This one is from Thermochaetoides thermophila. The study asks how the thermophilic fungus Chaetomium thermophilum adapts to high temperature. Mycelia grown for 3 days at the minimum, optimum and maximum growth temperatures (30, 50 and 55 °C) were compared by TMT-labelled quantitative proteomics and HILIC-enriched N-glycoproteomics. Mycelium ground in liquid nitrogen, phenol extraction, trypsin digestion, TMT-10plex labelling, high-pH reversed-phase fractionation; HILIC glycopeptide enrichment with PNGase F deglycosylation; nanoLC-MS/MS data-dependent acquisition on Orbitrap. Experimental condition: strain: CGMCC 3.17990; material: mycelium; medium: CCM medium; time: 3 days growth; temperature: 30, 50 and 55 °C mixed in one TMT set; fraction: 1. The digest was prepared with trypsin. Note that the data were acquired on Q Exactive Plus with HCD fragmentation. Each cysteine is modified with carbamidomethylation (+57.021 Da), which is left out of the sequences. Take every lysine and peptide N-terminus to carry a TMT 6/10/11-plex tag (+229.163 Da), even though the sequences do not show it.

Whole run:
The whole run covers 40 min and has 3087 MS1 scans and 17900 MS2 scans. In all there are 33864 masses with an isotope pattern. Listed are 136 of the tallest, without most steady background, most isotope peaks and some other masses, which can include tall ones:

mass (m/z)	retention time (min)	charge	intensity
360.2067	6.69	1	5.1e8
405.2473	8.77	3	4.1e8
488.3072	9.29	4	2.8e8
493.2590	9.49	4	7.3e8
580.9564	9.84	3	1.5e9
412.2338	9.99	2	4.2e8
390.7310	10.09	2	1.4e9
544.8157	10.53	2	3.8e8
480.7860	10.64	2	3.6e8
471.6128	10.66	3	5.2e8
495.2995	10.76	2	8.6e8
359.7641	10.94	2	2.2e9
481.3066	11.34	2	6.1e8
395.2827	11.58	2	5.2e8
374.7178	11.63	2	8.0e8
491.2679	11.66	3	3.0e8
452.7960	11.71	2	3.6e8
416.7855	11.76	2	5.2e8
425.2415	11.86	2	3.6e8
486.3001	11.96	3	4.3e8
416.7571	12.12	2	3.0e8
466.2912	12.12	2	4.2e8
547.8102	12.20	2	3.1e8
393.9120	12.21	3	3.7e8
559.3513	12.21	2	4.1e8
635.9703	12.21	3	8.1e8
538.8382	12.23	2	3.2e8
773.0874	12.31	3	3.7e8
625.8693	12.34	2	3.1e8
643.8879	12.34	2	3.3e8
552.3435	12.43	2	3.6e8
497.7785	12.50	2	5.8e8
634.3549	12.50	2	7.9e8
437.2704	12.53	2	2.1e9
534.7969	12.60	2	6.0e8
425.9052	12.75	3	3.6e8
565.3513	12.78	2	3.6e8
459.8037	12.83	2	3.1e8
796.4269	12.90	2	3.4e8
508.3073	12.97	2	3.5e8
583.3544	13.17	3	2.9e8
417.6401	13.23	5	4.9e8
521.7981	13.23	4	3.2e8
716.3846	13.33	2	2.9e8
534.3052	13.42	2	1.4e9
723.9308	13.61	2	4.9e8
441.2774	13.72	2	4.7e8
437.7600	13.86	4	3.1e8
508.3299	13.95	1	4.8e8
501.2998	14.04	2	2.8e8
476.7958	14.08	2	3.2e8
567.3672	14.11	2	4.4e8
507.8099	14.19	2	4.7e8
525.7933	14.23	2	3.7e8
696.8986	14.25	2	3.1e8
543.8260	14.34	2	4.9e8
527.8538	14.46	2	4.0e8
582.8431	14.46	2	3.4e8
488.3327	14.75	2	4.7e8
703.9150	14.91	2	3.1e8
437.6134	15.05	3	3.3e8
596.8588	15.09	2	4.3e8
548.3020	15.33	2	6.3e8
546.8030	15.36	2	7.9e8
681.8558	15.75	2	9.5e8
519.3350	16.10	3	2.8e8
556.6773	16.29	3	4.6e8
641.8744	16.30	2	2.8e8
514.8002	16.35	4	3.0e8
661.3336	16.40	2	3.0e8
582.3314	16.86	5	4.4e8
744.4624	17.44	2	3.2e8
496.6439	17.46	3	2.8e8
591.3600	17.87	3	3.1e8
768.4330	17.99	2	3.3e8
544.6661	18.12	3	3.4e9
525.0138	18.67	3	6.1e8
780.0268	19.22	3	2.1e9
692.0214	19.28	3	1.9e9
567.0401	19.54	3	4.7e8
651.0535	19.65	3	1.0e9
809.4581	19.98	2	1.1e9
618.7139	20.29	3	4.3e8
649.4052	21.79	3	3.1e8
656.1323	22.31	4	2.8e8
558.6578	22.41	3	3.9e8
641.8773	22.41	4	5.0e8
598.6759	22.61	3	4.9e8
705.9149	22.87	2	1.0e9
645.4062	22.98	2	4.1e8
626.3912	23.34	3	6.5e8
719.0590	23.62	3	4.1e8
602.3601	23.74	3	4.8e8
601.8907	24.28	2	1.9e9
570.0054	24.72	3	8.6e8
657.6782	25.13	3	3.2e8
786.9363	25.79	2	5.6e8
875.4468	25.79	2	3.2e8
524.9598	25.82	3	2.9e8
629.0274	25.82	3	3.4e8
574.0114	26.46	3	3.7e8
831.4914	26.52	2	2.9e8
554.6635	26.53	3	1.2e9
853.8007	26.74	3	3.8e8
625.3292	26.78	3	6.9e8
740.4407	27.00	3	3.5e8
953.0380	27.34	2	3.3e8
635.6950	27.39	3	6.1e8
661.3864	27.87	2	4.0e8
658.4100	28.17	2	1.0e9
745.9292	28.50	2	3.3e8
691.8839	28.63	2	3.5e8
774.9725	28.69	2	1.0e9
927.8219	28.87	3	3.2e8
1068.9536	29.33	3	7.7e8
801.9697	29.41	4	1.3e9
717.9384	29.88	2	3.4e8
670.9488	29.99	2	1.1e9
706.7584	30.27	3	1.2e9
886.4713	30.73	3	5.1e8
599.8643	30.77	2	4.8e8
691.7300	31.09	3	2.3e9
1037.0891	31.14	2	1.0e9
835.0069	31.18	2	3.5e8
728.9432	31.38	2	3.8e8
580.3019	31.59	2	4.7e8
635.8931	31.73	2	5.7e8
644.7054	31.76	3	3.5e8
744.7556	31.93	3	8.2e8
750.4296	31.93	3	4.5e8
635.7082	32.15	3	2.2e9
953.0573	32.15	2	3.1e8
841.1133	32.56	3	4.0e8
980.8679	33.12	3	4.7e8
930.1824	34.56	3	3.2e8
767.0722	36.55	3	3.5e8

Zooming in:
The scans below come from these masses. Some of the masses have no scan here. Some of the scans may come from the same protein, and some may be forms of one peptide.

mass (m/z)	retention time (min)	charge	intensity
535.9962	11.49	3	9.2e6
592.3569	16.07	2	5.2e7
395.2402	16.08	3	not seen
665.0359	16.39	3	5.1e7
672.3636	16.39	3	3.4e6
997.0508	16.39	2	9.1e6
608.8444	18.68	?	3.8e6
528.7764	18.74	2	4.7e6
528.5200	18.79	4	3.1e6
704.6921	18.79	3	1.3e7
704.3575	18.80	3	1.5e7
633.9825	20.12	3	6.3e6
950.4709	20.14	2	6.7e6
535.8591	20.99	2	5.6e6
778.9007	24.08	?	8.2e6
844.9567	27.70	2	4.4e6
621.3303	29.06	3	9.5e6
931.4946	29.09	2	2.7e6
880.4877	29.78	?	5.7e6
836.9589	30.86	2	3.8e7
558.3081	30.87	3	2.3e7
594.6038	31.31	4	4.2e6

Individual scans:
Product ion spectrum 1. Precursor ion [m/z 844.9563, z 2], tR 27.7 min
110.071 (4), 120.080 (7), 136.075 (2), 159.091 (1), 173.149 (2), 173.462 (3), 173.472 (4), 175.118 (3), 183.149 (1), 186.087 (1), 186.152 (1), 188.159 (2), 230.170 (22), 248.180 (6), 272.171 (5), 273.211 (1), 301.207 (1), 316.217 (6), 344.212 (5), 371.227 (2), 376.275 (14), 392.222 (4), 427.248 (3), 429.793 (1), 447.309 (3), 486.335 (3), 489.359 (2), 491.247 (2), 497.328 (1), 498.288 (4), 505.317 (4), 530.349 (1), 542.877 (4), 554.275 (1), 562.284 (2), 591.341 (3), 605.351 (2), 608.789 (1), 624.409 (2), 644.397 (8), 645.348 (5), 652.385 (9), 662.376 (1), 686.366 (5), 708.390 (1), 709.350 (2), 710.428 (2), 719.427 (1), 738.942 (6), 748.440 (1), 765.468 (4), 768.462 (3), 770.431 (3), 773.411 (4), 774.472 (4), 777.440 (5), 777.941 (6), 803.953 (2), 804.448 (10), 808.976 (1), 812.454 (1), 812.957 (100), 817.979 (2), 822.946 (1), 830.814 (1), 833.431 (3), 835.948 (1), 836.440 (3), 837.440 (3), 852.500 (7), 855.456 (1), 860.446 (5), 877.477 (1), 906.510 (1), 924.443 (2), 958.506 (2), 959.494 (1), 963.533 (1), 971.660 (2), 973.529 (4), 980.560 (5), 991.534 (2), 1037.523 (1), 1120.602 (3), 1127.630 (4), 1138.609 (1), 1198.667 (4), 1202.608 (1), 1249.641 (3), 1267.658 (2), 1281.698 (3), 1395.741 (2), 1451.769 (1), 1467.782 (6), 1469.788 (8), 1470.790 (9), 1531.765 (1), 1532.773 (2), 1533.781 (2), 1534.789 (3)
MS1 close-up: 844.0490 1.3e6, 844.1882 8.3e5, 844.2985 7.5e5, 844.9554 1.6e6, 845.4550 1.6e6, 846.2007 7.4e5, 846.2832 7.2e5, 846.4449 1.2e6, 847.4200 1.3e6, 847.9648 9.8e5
Possible peptides:
1) NM(ox)AFQSIFEK 99%
What each peak is:
376.275 → y1
505.317 → y2
652.385 → y3
765.468 → y4
852.500 → y5
980.560 → y6
1127.630 → y7
1198.667 → y8
344.212 → b1
491.247 → b2
562.284 → b3
709.350 → b4
924.443 → b6
1037.523 → b7
748.440 → y4-NH3
963.533 → y6-NH3
1281.698 → y9-CH4SO
427.248 → b2-CH4SO
498.288 → b3-CH4SO
773.411 → b5-CH4SO
860.446 → b6-CH4SO
973.529 → b7-CH4SO
1120.602 → b8-CH4SO
1249.641 → b9-CH4SO
316.217 → a1
812.957 → prec-CH4SO++
835.948 → prec-H2O++
836.440 → prec-NH3++
120.080 → imm. F
230.170 → tag ion

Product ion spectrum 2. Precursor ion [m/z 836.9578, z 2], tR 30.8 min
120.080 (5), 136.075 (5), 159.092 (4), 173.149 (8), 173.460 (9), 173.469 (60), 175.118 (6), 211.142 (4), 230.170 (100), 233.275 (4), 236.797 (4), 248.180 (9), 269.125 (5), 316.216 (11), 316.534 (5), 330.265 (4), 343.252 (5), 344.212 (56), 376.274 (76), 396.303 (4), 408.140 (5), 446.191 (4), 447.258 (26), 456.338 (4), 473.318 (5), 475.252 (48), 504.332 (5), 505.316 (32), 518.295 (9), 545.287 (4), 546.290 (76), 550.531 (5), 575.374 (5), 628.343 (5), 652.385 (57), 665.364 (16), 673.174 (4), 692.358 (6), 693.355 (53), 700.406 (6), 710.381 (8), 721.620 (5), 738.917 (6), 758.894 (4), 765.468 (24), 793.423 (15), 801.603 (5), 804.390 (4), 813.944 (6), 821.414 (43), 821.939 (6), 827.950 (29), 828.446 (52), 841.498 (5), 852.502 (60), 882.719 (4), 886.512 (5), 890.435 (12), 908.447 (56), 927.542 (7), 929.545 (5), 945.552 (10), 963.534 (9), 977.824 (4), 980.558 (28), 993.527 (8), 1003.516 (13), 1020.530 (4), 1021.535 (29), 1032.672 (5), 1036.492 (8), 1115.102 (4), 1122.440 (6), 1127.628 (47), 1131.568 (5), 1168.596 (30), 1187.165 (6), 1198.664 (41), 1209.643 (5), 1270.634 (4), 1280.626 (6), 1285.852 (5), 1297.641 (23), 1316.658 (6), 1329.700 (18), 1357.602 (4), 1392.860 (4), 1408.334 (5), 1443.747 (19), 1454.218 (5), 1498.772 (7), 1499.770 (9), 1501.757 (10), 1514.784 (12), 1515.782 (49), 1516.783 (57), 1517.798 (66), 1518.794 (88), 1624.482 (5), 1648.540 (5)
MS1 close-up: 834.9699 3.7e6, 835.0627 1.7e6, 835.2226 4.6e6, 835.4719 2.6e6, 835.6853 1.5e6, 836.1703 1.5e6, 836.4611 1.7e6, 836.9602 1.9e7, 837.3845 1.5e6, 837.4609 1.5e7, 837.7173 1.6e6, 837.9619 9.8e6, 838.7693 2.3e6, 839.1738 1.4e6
Compared with scan 1, the neutral mass is about 16.00 Da lighter. Recurring here: scan 1's y1, y2, y3, y4, y5, y6, y7 and y8. Shifted by that mass: scan 1's b2 to 475.252, b3 to 546.290, b4 to 693.355, b6 to 908.447, b7 to 1021.535.
Possible peptides:
1) NMAFQSIFEK 99%
What each peak is:
376.274 → y1
505.316 → y2
652.385 → y3
765.468 → y4
852.502 → y5
980.558 → y6
1127.628 → y7
1198.664 → y8
1329.700 → y9
344.212 → b1
475.252 → b2
546.290 → b3
693.355 → b4
821.414 → b5
908.447 → b6
1021.535 → b7
1168.596 → b8
1297.641 → b9
963.534 → y6-NH3
804.390 → b5-NH3
890.435 → b6-H2O
1003.516 → b7-H2O
316.216 → a1
447.258 → a2
518.295 → a3
665.364 → a4
793.423 → a5
827.950 → prec-H2O++
828.446 → prec-NH3++
120.080 → imm. F
230.170 → tag ion

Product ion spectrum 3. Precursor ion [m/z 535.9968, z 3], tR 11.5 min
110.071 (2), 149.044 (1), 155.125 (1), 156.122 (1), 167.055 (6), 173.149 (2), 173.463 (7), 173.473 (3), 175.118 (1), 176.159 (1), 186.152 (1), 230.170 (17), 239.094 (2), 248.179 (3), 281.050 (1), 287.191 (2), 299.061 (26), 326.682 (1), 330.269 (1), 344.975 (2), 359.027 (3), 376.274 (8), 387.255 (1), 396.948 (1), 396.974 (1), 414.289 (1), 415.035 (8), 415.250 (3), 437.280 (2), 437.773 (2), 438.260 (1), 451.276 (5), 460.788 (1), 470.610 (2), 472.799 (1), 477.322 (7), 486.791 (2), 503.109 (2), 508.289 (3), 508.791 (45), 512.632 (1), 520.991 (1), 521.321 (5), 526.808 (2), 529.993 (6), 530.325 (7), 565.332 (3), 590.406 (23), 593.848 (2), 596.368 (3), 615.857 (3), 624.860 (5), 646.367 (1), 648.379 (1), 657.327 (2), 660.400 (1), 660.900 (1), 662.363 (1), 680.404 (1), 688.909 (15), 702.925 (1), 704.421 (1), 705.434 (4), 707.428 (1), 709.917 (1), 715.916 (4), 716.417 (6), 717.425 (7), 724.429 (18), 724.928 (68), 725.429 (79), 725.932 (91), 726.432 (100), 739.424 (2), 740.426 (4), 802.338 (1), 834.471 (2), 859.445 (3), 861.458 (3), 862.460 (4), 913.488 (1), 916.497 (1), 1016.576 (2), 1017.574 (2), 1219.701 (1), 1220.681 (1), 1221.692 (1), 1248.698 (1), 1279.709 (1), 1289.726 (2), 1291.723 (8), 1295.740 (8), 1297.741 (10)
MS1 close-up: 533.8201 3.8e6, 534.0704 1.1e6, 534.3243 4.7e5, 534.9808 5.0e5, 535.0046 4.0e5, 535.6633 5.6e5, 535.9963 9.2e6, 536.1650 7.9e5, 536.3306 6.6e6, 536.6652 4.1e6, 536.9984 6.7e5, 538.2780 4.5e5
Possible peptides:
1) GQKEDLTK 99%
What each peak is:
376.274 → y1
477.322 → y2
590.406 → y3
705.434 → y4
834.471 → y5
596.368 → y6++
660.400 → y7++
287.191 → b1
415.250 → b2
451.276 → b4++
1016.576 → b5
508.791 → b5++
565.332 → b6++
615.857 → b7++
387.255 → a2
529.993 → prec-H2O+++
530.325 → prec-NH3+++
230.170 → tag ion
660.900 → y7++ M+1
1017.574 → b5 M+1

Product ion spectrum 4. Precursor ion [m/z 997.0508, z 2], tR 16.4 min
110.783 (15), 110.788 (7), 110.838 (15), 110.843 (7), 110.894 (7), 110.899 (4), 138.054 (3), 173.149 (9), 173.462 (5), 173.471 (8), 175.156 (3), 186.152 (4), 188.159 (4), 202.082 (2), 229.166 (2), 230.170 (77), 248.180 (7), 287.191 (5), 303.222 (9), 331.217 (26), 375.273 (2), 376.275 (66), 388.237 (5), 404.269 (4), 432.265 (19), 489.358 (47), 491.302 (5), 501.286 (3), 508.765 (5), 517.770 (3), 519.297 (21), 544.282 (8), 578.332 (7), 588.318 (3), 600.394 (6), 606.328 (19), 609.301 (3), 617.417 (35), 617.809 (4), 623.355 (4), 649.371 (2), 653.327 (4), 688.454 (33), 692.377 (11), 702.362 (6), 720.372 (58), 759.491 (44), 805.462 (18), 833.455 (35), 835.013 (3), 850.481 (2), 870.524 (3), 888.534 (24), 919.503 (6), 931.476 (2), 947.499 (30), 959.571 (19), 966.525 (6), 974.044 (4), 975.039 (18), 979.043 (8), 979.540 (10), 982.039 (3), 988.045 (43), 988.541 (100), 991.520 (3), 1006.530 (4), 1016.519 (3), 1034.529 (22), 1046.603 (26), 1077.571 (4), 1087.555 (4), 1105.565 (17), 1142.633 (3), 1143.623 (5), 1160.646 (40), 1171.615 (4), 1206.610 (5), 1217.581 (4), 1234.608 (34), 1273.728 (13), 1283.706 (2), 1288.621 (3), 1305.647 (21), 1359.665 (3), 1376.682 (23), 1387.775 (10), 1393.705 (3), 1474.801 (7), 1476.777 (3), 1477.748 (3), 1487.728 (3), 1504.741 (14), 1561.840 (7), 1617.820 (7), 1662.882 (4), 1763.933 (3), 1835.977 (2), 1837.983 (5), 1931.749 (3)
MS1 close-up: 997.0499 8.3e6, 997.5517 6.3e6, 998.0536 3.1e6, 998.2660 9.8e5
Possible peptides:
1) TTSSNINSAEAAQLK 99%
What each peak is:
376.275 → y1
489.358 → y2
617.417 → y3
688.454 → y4
759.491 → y5
888.534 → y6
959.571 → y7
1046.603 → y8
1160.646 → y9
1273.728 → y10
1387.775 → y11
1474.801 → y12
1561.840 → y13
1662.882 → y14
331.217 → b1
432.265 → b2
519.297 → b3
606.328 → b4
720.372 → b5
833.455 → b6
947.499 → b7
1034.529 → b8
1105.565 → b9
1234.608 → b10
1305.647 → b11
1376.682 → b12
1504.741 → b13
1617.820 → b14
600.394 → y3-NH3
870.524 → y6-H2O
1142.633 → y9-H2O
1143.623 → y9-NH3
501.286 → b3-H2O
588.318 → b4-H2O
702.362 → b5-H2O
1016.519 → b8-H2O
1087.555 → b9-H2O
1217.581 → b10-NH3
1288.621 → b11-NH3
1359.665 → b12-NH3
303.222 → a1
404.269 → a2
491.302 → a3
578.332 → a4
692.377 → a5
805.462 → a6
919.503 → a7
1006.530 → a8
1077.571 → a9
1206.610 → a10
988.045 → prec-H2O++
988.541 → prec-NH3++
202.082 → internal SN
230.170 → tag ion

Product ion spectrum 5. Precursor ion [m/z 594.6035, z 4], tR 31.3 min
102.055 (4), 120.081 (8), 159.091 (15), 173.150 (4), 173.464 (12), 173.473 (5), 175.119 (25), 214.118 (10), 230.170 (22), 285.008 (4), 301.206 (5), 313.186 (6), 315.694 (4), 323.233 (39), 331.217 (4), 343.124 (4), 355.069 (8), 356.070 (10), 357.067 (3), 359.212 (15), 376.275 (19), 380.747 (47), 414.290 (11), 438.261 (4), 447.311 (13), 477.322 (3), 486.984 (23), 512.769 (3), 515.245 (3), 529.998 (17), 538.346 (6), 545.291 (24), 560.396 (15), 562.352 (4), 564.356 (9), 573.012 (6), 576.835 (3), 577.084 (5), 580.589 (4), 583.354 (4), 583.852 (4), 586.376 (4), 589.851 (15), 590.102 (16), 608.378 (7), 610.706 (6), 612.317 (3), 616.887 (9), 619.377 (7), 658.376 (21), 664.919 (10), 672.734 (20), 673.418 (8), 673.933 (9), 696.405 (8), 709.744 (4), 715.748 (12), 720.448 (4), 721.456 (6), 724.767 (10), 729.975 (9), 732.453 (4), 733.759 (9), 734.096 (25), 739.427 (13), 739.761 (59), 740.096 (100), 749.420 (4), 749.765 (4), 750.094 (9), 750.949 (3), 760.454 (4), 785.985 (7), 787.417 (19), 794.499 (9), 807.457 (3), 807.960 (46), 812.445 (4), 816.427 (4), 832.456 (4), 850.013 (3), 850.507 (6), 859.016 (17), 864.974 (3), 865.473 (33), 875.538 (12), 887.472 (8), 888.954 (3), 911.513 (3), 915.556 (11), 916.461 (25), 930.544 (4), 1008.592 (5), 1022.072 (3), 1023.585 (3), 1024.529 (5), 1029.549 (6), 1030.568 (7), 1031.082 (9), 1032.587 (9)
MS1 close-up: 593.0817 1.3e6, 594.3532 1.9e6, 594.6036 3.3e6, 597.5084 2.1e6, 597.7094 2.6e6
Possible peptides:
1) EWIEEIIKDDKLR picked at isotope +1 99%
What each peak is:
175.119 → y1
323.233 → y3++
380.747 → y4++
438.261 → y5++
616.887 → y6++
729.975 → y8++
486.984 → y8+++
794.499 → y9++
529.998 → y9+++
859.016 → y10++
573.012 → y10+++
915.556 → y11++
610.706 → y11+++
1008.592 → y12++
672.734 → y12+++
359.212 → b1
545.291 → b2
658.376 → b3
787.417 → b4
916.461 → b5
1029.549 → b6
807.960 → b9++
865.473 → b10++
696.405 → b11+++
734.096 → b12+++
608.378 → y6-NH3++
664.919 → y7-NH3++
721.456 → y8-NH3++
785.985 → y9-NH3++
850.013 → y10-H2O++
850.507 → y10-NH3++
331.217 → a1
589.851 → prec-H2O++++
590.102 → prec-NH3++++
586.376 → internal IKD
102.055 → imm. E
159.091 → imm. W
230.170 → tag ion

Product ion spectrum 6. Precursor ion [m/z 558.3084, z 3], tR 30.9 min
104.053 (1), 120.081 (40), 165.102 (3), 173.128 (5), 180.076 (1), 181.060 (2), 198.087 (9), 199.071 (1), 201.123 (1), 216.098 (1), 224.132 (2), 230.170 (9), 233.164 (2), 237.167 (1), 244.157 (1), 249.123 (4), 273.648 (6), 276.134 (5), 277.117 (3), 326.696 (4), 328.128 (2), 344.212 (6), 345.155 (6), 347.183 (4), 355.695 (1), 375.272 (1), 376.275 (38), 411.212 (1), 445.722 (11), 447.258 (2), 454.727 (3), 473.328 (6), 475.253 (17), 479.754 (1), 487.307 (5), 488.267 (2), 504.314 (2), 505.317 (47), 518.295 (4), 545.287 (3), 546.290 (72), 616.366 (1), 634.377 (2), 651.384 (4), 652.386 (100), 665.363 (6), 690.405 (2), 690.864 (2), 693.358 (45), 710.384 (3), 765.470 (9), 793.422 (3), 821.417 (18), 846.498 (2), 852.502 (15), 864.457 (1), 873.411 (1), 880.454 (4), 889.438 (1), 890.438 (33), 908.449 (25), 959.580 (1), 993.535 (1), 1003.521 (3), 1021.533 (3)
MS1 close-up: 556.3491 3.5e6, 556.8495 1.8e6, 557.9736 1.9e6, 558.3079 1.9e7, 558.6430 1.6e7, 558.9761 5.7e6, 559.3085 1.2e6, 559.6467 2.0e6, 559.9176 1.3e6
The same neutral mass as scan 2, at another charge and at about the same time. The peaks in common include that scan's b5, b6, b7, y1, y2, y3, y4 and y5.
Possible peptides:
1) NMAFQSIFEK 99%
What each peak is:
376.275 → y1
505.317 → y2
652.386 → y3
326.696 → y3++
765.470 → y4
852.502 → y5
665.363 → y9++
344.212 → b1
475.253 → b2
546.290 → b3
693.358 → b4
821.417 → b5
908.449 → b6
1021.533 → b7
487.307 → y2-H2O
244.157 → y2-H2O++
634.377 → y3-H2O
890.438 → b6-H2O
1003.521 → b7-H2O
447.258 → a2
518.295 → a3
793.422 → a5
880.454 → a6
993.535 → a7
173.128 → internal SI-CO
198.087 → internal QS-H2O
201.123 → internal SI
216.098 → internal QS
249.123 → internal FE-CO
276.134 → internal FQ
277.117 → internal FE
104.053 → imm. M
120.081 → imm. F
230.170 → tag ion

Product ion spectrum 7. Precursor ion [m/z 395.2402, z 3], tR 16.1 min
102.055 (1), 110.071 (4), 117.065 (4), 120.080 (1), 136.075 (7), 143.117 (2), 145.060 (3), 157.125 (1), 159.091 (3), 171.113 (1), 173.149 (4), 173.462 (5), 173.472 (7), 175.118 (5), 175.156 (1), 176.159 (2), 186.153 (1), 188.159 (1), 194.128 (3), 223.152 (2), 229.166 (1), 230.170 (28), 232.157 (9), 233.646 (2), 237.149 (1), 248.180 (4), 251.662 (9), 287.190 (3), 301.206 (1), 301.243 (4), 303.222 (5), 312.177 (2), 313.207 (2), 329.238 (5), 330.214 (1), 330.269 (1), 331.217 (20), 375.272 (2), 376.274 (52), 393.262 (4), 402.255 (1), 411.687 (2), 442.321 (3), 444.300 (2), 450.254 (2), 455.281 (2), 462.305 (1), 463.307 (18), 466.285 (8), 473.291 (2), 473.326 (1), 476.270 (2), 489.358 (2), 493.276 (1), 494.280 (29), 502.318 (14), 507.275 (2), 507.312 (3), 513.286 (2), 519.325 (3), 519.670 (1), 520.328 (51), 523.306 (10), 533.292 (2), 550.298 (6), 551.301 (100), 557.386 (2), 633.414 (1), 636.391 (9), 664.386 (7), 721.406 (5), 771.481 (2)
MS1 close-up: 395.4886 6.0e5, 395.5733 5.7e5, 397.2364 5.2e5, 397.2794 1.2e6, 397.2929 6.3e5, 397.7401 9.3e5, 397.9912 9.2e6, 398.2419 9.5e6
Possible peptides:
1) TYGLGSK 98%
What each peak is:
376.274 → y1
463.307 → y2
232.157 → y2++
520.328 → y3
633.414 → y4
331.217 → b1
494.280 → b2
551.301 → b3
664.386 → b4
721.406 → b5
223.152 → y2-H2O++
502.318 → y3-H2O
251.662 → y3-H2O++
476.270 → b2-H2O
533.292 → b3-H2O
303.222 → a1
466.285 → a2
523.306 → a3
636.391 → a4
117.065 → internal GS-CO
143.117 → internal GL-CO
145.060 → internal GS
171.113 → internal GL
136.075 → imm. Y
230.170 → tag ion

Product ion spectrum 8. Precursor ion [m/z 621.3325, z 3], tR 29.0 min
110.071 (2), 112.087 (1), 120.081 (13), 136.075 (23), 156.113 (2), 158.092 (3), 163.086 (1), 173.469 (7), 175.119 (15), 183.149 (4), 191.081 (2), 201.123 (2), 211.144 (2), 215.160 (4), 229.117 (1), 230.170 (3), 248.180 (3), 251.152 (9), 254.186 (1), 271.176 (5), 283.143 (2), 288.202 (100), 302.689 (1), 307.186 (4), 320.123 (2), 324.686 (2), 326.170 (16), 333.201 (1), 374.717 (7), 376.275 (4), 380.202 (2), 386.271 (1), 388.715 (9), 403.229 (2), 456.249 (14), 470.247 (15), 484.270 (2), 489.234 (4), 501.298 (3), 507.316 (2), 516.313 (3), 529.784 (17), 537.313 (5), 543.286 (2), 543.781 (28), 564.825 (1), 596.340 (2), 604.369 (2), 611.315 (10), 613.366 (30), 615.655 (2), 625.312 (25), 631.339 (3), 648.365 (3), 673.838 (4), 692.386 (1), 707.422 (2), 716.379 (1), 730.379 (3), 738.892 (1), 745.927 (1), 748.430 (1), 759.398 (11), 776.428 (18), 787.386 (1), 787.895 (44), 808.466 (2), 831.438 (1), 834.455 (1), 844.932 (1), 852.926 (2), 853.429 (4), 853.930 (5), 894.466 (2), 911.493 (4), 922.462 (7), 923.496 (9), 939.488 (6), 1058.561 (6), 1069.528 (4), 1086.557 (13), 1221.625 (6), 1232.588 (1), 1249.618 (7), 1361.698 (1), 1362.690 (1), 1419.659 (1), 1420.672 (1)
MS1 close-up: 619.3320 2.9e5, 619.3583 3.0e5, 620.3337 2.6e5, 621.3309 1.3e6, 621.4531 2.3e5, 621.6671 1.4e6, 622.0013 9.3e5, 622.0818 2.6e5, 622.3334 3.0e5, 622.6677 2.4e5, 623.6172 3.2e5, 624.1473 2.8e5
Possible peptides:
1) RDFQYFYPLDLR 99%
What each peak is:
175.119 → y1
288.202 → y2
403.229 → y3
516.313 → y4
613.366 → y5
307.186 → y5++
923.496 → y7
1361.698 → y10
386.271 → b1
501.298 → b2
251.152 → b2++
648.365 → b3
324.686 → b3++
776.428 → b4
388.715 → b4++
939.488 → b5
470.247 → b5++
1086.557 → b6
543.781 → b6++
1249.618 → b7
625.312 → b7++
673.838 → b8++
730.379 → b9++
787.895 → b10++
158.092 → y1-NH3
271.176 → y2-NH3
596.340 → y5-NH3
484.270 → b2-NH3
631.339 → b3-NH3
759.398 → b4-NH3
380.202 → b4-NH3++
922.462 → b5-NH3
1069.528 → b6-NH3
1232.588 → b7-NH3
748.430 → a4
911.493 → a5
1058.561 → a6
1221.625 → a7
615.655 → prec-NH3+++
183.149 → internal PL-CO
201.123 → internal LD-CO
211.144 → internal PL
229.117 → internal LD
326.170 → internal PLD
489.234 → internal YPLD
112.087 → imm. R-NH3
120.081 → imm. F
136.075 → imm. Y
230.170 → tag ion
1362.690 → y10 M+1

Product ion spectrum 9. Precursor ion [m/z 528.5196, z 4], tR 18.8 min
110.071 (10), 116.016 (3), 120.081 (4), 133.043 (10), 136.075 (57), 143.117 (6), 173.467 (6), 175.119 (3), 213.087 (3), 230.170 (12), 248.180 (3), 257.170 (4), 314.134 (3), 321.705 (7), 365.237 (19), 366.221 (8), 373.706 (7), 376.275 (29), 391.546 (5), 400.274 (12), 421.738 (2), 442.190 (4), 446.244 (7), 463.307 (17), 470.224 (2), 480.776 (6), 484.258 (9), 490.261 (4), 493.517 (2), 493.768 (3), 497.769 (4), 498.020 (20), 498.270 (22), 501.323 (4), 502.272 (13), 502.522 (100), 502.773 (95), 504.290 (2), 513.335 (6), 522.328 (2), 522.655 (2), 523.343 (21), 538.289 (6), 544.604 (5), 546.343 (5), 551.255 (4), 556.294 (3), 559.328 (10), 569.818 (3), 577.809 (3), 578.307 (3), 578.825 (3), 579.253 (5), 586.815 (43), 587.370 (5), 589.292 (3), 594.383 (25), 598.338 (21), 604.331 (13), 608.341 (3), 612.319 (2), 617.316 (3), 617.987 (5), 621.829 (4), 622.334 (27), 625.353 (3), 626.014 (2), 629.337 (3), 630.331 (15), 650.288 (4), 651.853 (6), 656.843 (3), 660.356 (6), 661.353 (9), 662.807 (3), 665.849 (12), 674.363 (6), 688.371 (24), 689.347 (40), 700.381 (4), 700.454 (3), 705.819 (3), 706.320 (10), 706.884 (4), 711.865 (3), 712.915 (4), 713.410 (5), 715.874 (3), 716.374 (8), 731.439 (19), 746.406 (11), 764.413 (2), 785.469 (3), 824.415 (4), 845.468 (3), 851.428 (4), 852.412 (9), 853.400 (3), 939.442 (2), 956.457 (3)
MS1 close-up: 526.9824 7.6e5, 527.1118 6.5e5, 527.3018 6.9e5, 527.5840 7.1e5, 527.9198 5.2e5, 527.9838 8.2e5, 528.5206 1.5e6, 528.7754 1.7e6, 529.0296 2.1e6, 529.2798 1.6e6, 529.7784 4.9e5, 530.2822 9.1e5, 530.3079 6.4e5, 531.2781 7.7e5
Possible peptides:
1) GLECYSPDTQHAFK 99%
What each peak is:
376.275 → y1
523.343 → y2
594.383 → y3
731.439 → y4
366.221 → y4++
480.776 → y6++
538.289 → y7++
586.815 → y8++
391.546 → y8+++
630.331 → y9++
711.865 → y10++
400.274 → b2
689.347 → b4
852.412 → b5
939.442 → b6
421.738 → y5-NH3++
577.809 → y8-H2O++
578.307 → y8-NH3++
501.323 → a3
661.353 → a4
824.415 → a5
314.134 → internal PDT
442.190 → internal PDTQ
579.253 → internal PDTQH
650.288 → internal PDTQHA
110.071 → imm. H
120.081 → imm. F
133.043 → imm. C(cam)
136.075 → imm. Y
230.170 → tag ion

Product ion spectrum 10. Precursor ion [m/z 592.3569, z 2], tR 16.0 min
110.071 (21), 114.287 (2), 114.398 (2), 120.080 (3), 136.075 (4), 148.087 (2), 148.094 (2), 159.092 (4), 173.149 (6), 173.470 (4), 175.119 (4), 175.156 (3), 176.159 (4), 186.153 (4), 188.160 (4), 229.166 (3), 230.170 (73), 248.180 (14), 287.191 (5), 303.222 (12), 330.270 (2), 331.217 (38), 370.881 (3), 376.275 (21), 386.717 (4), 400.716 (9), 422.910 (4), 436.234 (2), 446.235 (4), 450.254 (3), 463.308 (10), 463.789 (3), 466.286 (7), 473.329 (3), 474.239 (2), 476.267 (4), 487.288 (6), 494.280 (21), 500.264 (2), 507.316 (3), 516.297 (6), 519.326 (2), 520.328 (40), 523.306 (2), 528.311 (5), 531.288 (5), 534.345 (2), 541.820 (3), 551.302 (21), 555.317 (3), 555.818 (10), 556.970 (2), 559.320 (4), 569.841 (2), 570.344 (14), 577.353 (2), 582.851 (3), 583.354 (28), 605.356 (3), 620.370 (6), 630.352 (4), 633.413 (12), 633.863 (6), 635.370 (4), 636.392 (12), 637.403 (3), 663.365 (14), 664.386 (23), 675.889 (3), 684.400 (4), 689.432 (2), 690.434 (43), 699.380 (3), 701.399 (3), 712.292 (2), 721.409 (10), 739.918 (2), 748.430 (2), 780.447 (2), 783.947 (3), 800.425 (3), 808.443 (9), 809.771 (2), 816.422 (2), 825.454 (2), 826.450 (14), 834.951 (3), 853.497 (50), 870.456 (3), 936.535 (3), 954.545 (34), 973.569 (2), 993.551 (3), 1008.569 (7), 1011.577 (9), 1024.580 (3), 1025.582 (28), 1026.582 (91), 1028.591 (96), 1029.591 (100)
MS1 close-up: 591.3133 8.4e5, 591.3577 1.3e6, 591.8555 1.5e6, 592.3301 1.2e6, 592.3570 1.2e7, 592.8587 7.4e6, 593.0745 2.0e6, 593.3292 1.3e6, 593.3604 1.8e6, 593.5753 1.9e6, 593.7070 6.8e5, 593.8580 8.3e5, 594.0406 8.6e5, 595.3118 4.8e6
Same neutral mass as scan 7, at another charge and at about the same time. Shared peaks include that scan's b2, b3, b4, b5, y1, y2, y3 and y4.
Possible peptides:
1) TYGLGSK 99%
What each peak is:
376.275 → y1
463.308 → y2
520.328 → y3
633.413 → y4
690.434 → y5
853.497 → y6
331.217 → b1
494.280 → b2
551.302 → b3
664.386 → b4
721.409 → b5
808.443 → b6
476.267 → b2-H2O
303.222 → a1
466.286 → a2
523.306 → a3
636.392 → a4
780.447 → a6
583.354 → prec-H2O++
136.075 → imm. Y
230.170 → tag ion

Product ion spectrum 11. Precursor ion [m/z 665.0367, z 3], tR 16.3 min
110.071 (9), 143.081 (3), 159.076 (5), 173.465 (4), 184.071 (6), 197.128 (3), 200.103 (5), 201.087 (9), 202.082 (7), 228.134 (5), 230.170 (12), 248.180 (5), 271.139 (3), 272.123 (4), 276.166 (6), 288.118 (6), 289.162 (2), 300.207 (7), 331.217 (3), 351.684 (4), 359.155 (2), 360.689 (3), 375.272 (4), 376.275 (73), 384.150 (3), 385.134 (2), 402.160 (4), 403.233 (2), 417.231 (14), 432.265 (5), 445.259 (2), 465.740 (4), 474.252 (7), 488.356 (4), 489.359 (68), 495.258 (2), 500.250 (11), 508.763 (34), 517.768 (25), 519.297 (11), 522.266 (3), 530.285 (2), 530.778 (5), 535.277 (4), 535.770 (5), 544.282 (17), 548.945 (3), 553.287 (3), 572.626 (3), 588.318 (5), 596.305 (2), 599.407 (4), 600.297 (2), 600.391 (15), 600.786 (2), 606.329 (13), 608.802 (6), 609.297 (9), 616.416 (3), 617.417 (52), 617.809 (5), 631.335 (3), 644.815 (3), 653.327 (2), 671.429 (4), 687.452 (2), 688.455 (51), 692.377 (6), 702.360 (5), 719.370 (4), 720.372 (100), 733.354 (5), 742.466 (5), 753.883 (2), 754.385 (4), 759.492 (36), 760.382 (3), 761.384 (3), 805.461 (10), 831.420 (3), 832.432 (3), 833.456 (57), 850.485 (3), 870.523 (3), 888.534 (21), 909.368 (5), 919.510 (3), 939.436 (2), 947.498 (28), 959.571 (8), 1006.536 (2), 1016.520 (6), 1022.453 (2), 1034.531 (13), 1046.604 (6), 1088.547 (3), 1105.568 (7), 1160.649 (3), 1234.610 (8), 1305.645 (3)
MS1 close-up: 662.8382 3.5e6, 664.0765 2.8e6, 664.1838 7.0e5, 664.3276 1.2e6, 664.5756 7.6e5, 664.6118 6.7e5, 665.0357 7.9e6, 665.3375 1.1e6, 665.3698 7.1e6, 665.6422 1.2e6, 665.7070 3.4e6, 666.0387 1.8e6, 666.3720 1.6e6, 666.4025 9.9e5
The same neutral mass as scan 4, at another charge and at about the same time. Shared peaks include that scan's y2, y3, y4, y5, y6, y7, y8 and y9.
Possible peptides:
1) TTSSNINSAEAAQLK 99%
What each peak is:
376.275 → y1
489.359 → y2
617.417 → y3
688.455 → y4
759.492 → y5
888.534 → y6
959.571 → y7
1046.604 → y8
1160.649 → y9
331.217 → b1
432.265 → b2
519.297 → b3
606.329 → b4
720.372 → b5
833.456 → b6
947.498 → b7
1034.531 → b8
1105.568 → b9
1234.610 → b10
1305.645 → b11
599.407 → y3-H2O
600.391 → y3-NH3
671.429 → y4-NH3
742.466 → y5-NH3
870.523 → y6-H2O
588.318 → b4-H2O
702.360 → b5-H2O
1016.520 → b8-H2O
1088.547 → b9-NH3
692.377 → a5
805.461 → a6
919.510 → a7
1006.536 → a8
143.081 → internal AA
159.076 → internal SA
184.071 → internal SN-H2O
200.103 → internal AQ
201.087 → internal AE
202.082 → internal SN
228.134 → internal NI
271.139 → internal AAQ
272.123 → internal AEA
288.118 → internal SAE
359.155 → internal SAEA
402.160 → internal NSAE
230.170 → tag ion

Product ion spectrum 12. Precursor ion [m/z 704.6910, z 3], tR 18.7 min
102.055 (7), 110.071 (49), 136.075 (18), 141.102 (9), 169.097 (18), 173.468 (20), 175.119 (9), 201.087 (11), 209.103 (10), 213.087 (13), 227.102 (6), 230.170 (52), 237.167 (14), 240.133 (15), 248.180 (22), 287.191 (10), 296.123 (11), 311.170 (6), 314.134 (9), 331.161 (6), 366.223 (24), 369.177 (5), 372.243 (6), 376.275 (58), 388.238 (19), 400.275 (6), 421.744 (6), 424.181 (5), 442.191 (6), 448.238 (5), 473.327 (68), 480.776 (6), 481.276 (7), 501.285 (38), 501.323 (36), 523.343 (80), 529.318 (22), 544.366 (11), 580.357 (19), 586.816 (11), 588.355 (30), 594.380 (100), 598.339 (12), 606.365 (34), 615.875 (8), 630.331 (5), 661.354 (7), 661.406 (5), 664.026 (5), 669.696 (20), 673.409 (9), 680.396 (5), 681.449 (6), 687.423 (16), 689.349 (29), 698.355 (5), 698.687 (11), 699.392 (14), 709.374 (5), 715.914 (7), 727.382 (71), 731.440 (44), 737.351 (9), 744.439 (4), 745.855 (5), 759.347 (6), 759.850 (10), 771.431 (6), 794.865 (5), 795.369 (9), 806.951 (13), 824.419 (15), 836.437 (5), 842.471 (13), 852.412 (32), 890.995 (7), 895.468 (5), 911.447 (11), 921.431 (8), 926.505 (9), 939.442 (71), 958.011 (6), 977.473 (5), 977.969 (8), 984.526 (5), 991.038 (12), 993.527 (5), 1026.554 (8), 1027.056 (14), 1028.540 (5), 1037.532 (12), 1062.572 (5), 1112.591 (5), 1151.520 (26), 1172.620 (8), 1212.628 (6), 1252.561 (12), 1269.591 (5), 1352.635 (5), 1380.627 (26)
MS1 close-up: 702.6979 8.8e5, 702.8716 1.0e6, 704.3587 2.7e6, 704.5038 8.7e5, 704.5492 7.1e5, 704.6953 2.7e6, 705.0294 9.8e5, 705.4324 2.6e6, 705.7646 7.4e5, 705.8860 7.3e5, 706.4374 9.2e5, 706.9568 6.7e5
Possible peptides:
1) GLECYSPDTQHAFK picked at isotope +1 99%
What each peak is:
376.275 → y1
523.343 → y2
594.380 → y3
731.440 → y4
366.223 → y4++
480.776 → y6++
1172.620 → y8
586.816 → y8++
630.331 → y9++
287.191 → b1
400.275 → b2
529.318 → b3
689.349 → b4
852.412 → b5
939.442 → b6
1151.520 → b8
1252.561 → b9
1380.627 → b10
759.347 → b11++
794.865 → b12++
842.471 → y5-NH3
921.431 → b6-H2O
501.323 → a3
661.354 → a4
824.419 → a5
911.447 → a6
1352.635 → a10
698.355 → prec-H2O+++
698.687 → prec-NH3+++
209.103 → internal HA
213.087 → internal PD
296.123 → internal PDT-H2O
314.134 → internal PDT
442.191 → internal PDTQ
102.055 → imm. E
110.071 → imm. H
136.075 → imm. Y
230.170 → tag ion
481.276 → y6++ M+1
759.850 → b11++ M+1
795.369 → b12++ M+1

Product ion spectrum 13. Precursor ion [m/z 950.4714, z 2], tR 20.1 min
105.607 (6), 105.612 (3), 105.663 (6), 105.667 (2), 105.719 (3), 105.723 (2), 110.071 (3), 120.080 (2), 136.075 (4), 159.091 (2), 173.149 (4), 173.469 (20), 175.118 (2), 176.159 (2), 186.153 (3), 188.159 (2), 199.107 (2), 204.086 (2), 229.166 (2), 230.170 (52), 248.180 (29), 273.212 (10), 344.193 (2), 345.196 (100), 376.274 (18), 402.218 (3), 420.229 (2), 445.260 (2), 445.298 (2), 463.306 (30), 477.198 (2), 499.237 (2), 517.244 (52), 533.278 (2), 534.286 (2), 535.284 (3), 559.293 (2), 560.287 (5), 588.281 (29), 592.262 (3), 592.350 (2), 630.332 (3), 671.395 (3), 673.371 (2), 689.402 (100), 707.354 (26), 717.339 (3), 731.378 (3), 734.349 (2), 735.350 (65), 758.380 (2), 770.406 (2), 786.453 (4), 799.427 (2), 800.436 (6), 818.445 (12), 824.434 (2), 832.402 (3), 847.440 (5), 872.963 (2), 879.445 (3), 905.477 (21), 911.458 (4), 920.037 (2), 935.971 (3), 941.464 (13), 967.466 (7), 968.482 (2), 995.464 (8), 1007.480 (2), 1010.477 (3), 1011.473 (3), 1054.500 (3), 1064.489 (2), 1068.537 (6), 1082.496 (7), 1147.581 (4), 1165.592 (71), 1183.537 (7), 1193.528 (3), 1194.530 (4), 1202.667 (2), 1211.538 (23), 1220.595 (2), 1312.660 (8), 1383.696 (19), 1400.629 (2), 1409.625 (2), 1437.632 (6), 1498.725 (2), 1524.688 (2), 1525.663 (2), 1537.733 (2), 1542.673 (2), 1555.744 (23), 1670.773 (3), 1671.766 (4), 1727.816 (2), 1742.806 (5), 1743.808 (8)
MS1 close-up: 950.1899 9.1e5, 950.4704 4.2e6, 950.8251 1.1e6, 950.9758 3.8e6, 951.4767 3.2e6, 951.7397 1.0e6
Possible peptides:
1) N(deam)GDAFPYSEPESK 99%
What each peak is:
376.274 → y1
463.306 → y2
592.350 → y3
689.402 → y4
818.445 → y5
905.477 → y6
1068.537 → y7
1165.592 → y8
1312.660 → y9
1383.696 → y10
1498.725 → y11
1555.744 → y12
345.196 → b1
402.218 → b2
517.244 → b3
588.281 → b4
735.350 → b5
832.402 → b6
995.464 → b7
1082.496 → b8
1211.538 → b9
1437.632 → b11
445.298 → y2-H2O
671.395 → y4-H2O
800.436 → y5-H2O
1147.581 → y8-H2O
1537.733 → y12-H2O
499.237 → b3-H2O
717.339 → b5-H2O
1064.489 → b8-H2O
1193.528 → b9-H2O
560.287 → a4
707.354 → a5
967.466 → a7
1054.500 → a8
1183.537 → a9
941.464 → prec-H2O++
477.198 → internal PYSE
120.080 → imm. F
136.075 → imm. Y
230.170 → tag ion
1194.530 → b9-H2O M+1

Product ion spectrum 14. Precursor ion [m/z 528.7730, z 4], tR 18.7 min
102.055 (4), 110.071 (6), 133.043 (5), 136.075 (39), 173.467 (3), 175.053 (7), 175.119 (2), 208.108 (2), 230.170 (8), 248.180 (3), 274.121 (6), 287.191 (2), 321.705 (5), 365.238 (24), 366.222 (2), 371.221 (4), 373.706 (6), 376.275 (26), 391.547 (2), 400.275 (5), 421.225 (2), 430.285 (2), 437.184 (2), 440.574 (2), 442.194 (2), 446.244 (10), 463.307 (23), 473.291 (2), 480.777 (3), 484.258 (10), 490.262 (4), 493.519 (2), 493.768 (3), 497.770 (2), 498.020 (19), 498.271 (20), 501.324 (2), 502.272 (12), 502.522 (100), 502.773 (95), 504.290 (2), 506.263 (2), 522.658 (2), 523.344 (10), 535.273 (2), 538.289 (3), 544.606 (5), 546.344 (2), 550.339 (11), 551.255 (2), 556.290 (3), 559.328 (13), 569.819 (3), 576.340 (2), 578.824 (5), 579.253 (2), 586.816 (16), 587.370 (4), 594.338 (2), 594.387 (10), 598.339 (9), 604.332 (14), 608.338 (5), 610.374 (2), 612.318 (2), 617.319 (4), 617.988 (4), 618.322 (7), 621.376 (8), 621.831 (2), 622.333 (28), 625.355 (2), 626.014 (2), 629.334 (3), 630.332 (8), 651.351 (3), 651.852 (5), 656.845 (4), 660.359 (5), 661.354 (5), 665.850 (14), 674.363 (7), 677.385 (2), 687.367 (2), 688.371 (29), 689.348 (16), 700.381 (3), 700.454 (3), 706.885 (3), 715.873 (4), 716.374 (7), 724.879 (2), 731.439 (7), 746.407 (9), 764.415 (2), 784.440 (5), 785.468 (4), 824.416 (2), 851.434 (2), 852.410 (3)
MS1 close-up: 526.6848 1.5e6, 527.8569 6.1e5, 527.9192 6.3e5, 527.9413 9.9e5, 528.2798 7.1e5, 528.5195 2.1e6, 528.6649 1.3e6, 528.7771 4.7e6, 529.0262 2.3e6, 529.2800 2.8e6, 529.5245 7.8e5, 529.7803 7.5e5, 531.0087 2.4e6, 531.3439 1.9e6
Possible peptides:
1) GLECYSPDTQHAFK picked at isotope +1 99%
What each peak is:
376.275 → y1
523.344 → y2
731.439 → y4
366.222 → y4++
480.777 → y6++
538.289 → y7++
586.816 → y8++
391.547 → y8+++
630.332 → y9++
287.191 → b1
400.275 → b2
689.348 → b4
852.410 → b5
501.324 → a3
661.354 → a4
824.416 → a5
102.055 → imm. E
110.071 → imm. H
133.043 → imm. C(cam)
136.075 → imm. Y
230.170 → tag ion

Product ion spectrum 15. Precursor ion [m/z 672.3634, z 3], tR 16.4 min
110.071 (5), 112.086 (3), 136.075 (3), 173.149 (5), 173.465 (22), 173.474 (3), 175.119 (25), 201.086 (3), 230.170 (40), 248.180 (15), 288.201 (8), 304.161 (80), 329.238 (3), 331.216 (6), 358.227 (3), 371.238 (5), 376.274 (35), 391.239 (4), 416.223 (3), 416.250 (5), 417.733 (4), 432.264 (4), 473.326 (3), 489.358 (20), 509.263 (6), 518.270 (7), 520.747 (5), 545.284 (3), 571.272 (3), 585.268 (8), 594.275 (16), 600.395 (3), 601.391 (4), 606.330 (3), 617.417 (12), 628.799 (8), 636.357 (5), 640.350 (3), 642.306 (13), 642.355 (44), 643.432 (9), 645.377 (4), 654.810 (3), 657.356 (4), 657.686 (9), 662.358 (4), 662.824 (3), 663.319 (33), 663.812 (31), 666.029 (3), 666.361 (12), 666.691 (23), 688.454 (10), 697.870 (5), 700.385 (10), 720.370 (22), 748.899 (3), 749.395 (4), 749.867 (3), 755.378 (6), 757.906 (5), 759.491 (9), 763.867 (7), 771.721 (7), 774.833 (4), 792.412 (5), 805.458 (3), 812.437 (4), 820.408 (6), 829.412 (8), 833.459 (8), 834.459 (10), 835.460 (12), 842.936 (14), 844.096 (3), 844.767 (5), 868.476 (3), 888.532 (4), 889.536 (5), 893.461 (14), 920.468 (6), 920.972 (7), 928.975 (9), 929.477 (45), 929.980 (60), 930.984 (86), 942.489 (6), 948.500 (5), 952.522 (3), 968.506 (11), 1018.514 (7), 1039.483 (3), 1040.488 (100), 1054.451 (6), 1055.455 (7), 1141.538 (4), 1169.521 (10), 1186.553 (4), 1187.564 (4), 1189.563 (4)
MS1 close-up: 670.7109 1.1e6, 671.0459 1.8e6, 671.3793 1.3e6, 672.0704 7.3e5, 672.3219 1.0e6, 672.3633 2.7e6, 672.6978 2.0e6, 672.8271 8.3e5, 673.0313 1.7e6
Against scan 11, the neutral mass is about 21.98 Da heavier. Shared peaks include that scan's b4, b5, b6, y1, y2, y3, y4 and y5.
Possible peptides:
1) TTSSNINSAEAAQLK with a sodium ion in place of a proton (+21.982 Da); the site is not settled 90%
What each peak is:
376.274 → y1
489.358 → y2
617.417 → y3
688.454 → y4
759.491 → y5
748.899 → y12++
792.412 → y13++
842.936 → y14++
331.216 → b1
432.264 → b2
606.330 → b4
720.370 → b5
833.459 → b6
600.395 → y3-NH3
805.458 → a6
666.361 → prec-H2O+++
666.691 → prec-NH3+++
230.170 → tag ion
749.395 → y12++ M+1

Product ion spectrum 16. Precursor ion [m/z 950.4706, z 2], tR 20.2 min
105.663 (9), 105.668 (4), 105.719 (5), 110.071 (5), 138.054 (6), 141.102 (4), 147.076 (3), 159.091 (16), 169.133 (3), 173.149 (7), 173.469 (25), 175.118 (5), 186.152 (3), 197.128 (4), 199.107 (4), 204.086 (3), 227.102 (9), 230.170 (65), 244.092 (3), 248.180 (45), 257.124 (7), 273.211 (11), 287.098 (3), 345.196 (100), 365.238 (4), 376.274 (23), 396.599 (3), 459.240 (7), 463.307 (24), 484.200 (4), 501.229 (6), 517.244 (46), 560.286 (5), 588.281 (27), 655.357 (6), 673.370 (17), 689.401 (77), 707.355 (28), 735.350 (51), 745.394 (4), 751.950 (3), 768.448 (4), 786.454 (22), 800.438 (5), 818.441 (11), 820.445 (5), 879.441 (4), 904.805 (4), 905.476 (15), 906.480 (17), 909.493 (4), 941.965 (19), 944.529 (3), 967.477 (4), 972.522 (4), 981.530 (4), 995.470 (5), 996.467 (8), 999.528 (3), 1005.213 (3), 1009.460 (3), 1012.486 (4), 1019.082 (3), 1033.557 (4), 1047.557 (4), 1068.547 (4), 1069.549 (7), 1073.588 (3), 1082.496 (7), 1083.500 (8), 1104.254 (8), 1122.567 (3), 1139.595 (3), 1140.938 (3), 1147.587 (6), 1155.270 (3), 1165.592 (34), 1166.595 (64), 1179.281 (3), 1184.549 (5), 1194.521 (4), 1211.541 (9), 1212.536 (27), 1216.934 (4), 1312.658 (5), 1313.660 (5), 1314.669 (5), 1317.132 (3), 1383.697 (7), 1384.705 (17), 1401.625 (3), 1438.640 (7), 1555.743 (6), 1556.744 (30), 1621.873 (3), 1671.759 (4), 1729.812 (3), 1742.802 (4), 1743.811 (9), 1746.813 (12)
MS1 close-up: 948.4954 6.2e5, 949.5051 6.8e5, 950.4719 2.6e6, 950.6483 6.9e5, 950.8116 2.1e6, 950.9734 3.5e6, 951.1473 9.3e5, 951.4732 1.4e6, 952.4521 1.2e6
Same precursor as scan 13 and at about the same time. The peaks in common include that scan's y4, y5, y6, y7, y8, y9, y10 and y12.
Possible peptides:
1) N(deam)GDAFPYSEPESK 99%
What each peak is:
376.274 → y1
463.307 → y2
689.401 → y4
818.441 → y5
905.476 → y6
1068.547 → y7
1165.592 → y8
1312.658 → y9
1383.697 → y10
1555.743 → y12
345.196 → b1
517.244 → b3
588.281 → b4
735.350 → b5
995.470 → b7
1082.496 → b8
1211.541 → b9
800.438 → y5-H2O
1147.587 → y8-H2O
1194.521 → b9-NH3
560.286 → a4
707.355 → a5
941.965 → prec-NH3++
199.107 → internal EP-CO
227.102 → internal EP
244.092 → internal GDA
230.170 → tag ion
906.480 → y6 M+1
1083.500 → b8 M+1
1313.660 → y9 M+1
1314.669 → y9 M+2

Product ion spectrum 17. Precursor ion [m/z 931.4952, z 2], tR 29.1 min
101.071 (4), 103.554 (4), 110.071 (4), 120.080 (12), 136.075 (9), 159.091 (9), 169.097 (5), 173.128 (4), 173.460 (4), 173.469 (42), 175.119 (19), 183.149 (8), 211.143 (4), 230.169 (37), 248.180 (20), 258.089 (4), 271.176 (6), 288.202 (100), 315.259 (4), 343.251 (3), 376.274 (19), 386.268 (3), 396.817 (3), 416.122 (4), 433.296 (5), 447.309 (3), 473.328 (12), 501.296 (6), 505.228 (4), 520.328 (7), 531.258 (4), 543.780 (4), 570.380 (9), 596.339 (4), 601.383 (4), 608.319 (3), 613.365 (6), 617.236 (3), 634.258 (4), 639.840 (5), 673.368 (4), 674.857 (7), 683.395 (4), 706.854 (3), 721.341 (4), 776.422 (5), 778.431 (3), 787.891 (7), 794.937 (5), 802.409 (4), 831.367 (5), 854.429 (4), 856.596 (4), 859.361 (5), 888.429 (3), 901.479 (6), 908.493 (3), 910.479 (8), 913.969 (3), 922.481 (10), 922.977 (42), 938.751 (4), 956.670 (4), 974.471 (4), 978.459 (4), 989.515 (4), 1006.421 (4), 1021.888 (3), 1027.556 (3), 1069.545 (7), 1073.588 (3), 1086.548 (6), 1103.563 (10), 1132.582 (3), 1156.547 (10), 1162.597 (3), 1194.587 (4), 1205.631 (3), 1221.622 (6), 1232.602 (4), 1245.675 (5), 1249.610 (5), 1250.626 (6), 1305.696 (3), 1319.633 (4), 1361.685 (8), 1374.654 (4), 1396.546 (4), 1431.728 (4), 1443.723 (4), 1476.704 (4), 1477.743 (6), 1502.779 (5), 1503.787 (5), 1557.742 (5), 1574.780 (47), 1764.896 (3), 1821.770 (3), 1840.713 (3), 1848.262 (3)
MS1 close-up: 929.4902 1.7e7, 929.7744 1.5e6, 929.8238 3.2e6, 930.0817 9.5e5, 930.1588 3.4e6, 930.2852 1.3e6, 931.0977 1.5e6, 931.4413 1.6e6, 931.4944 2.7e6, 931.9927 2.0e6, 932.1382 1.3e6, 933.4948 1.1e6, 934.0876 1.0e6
Same neutral mass as scan 8, at another charge and at about the same time. Shared peaks include that scan's b6, b6++, b7, b10++, y1, y2, y5 and y10.
Possible peptides:
1) RDFQYFYPLDLR 98%
What each peak is:
175.119 → y1
288.202 → y2
613.365 → y5
1361.685 → y10
1476.704 → y11
386.268 → b1
501.296 → b2
776.422 → b4
1086.548 → b6
543.780 → b6++
1249.610 → b7
1574.780 → b10
787.891 → b10++
271.176 → y2-NH3
596.339 → y5-NH3
1557.742 → b10-NH3
1221.622 → a7
922.481 → prec-H2O++
922.977 → prec-NH3++
183.149 → internal PL-CO
211.143 → internal PL
101.071 → imm. Q
120.080 → imm. F
136.075 → imm. Y
230.169 → tag ion

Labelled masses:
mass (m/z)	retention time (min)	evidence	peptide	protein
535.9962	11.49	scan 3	GQKEDLTK	leucine--tRNA ligase (G0S1Z5)
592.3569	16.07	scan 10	TYGLGSK	leucine--tRNA ligase (G0S1Z5)
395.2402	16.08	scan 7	TYGLGSK	leucine--tRNA ligase (G0S1Z5)
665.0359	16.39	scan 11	TTSSNINSAEAAQLK	leucine--tRNA ligase (G0S1Z5)
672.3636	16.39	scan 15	TTSSNINSAEAAQLK, carrying a sodium ion in place of a proton (+21.982 Da) at an undetermined site	leucine--tRNA ligase (G0S1Z5)
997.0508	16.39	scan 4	TTSSNINSAEAAQLK	leucine--tRNA ligase (G0S1Z5)
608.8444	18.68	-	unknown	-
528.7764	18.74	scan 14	GLECYSPDTQHAFK picked at isotope +1	leucine--tRNA ligase (G0S1Z5)
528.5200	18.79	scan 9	GLECYSPDTQHAFK	leucine--tRNA ligase (G0S1Z5)
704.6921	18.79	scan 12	GLECYSPDTQHAFK picked at isotope +1	leucine--tRNA ligase (G0S1Z5)
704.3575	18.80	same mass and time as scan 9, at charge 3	GLECYSPDTQHAFK	leucine--tRNA ligase (G0S1Z5)
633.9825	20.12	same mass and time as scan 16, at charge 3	N(deam)GDAFPYSEPESK	leucine--tRNA ligase (G0S1Z5)
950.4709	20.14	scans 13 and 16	N(deam)GDAFPYSEPESK	leucine--tRNA ligase (G0S1Z5)
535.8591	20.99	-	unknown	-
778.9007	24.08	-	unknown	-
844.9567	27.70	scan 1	NM(ox)AFQSIFEK	leucine--tRNA ligase (G0S1Z5)
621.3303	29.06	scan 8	RDFQYFYPLDLR	leucine--tRNA ligase (G0S1Z5)
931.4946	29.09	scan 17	RDFQYFYPLDLR	leucine--tRNA ligase (G0S1Z5)
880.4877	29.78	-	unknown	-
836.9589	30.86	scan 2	NMAFQSIFEK	leucine--tRNA ligase (G0S1Z5)
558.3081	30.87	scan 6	NMAFQSIFEK	leucine--tRNA ligase (G0S1Z5)
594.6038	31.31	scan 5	EWIEEIIKDDKLR picked at isotope +1	leucine--tRNA ligase (G0S1Z5)

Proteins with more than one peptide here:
- Scans 1, 2, 3, 4, 5, 6, 7, 8, 9, 10, 11, 12, 13, 14, 15, 16 and 17: 8 peptides of leucine--tRNA ligase (CTHT_0015400, G0S1Z5, Chaetomium thermophilum). These scans cover residues 163-170, 369-378, 532-544, 585-598, 612-618, 699-710, 809-821 and 944-958 of its 1121 residues.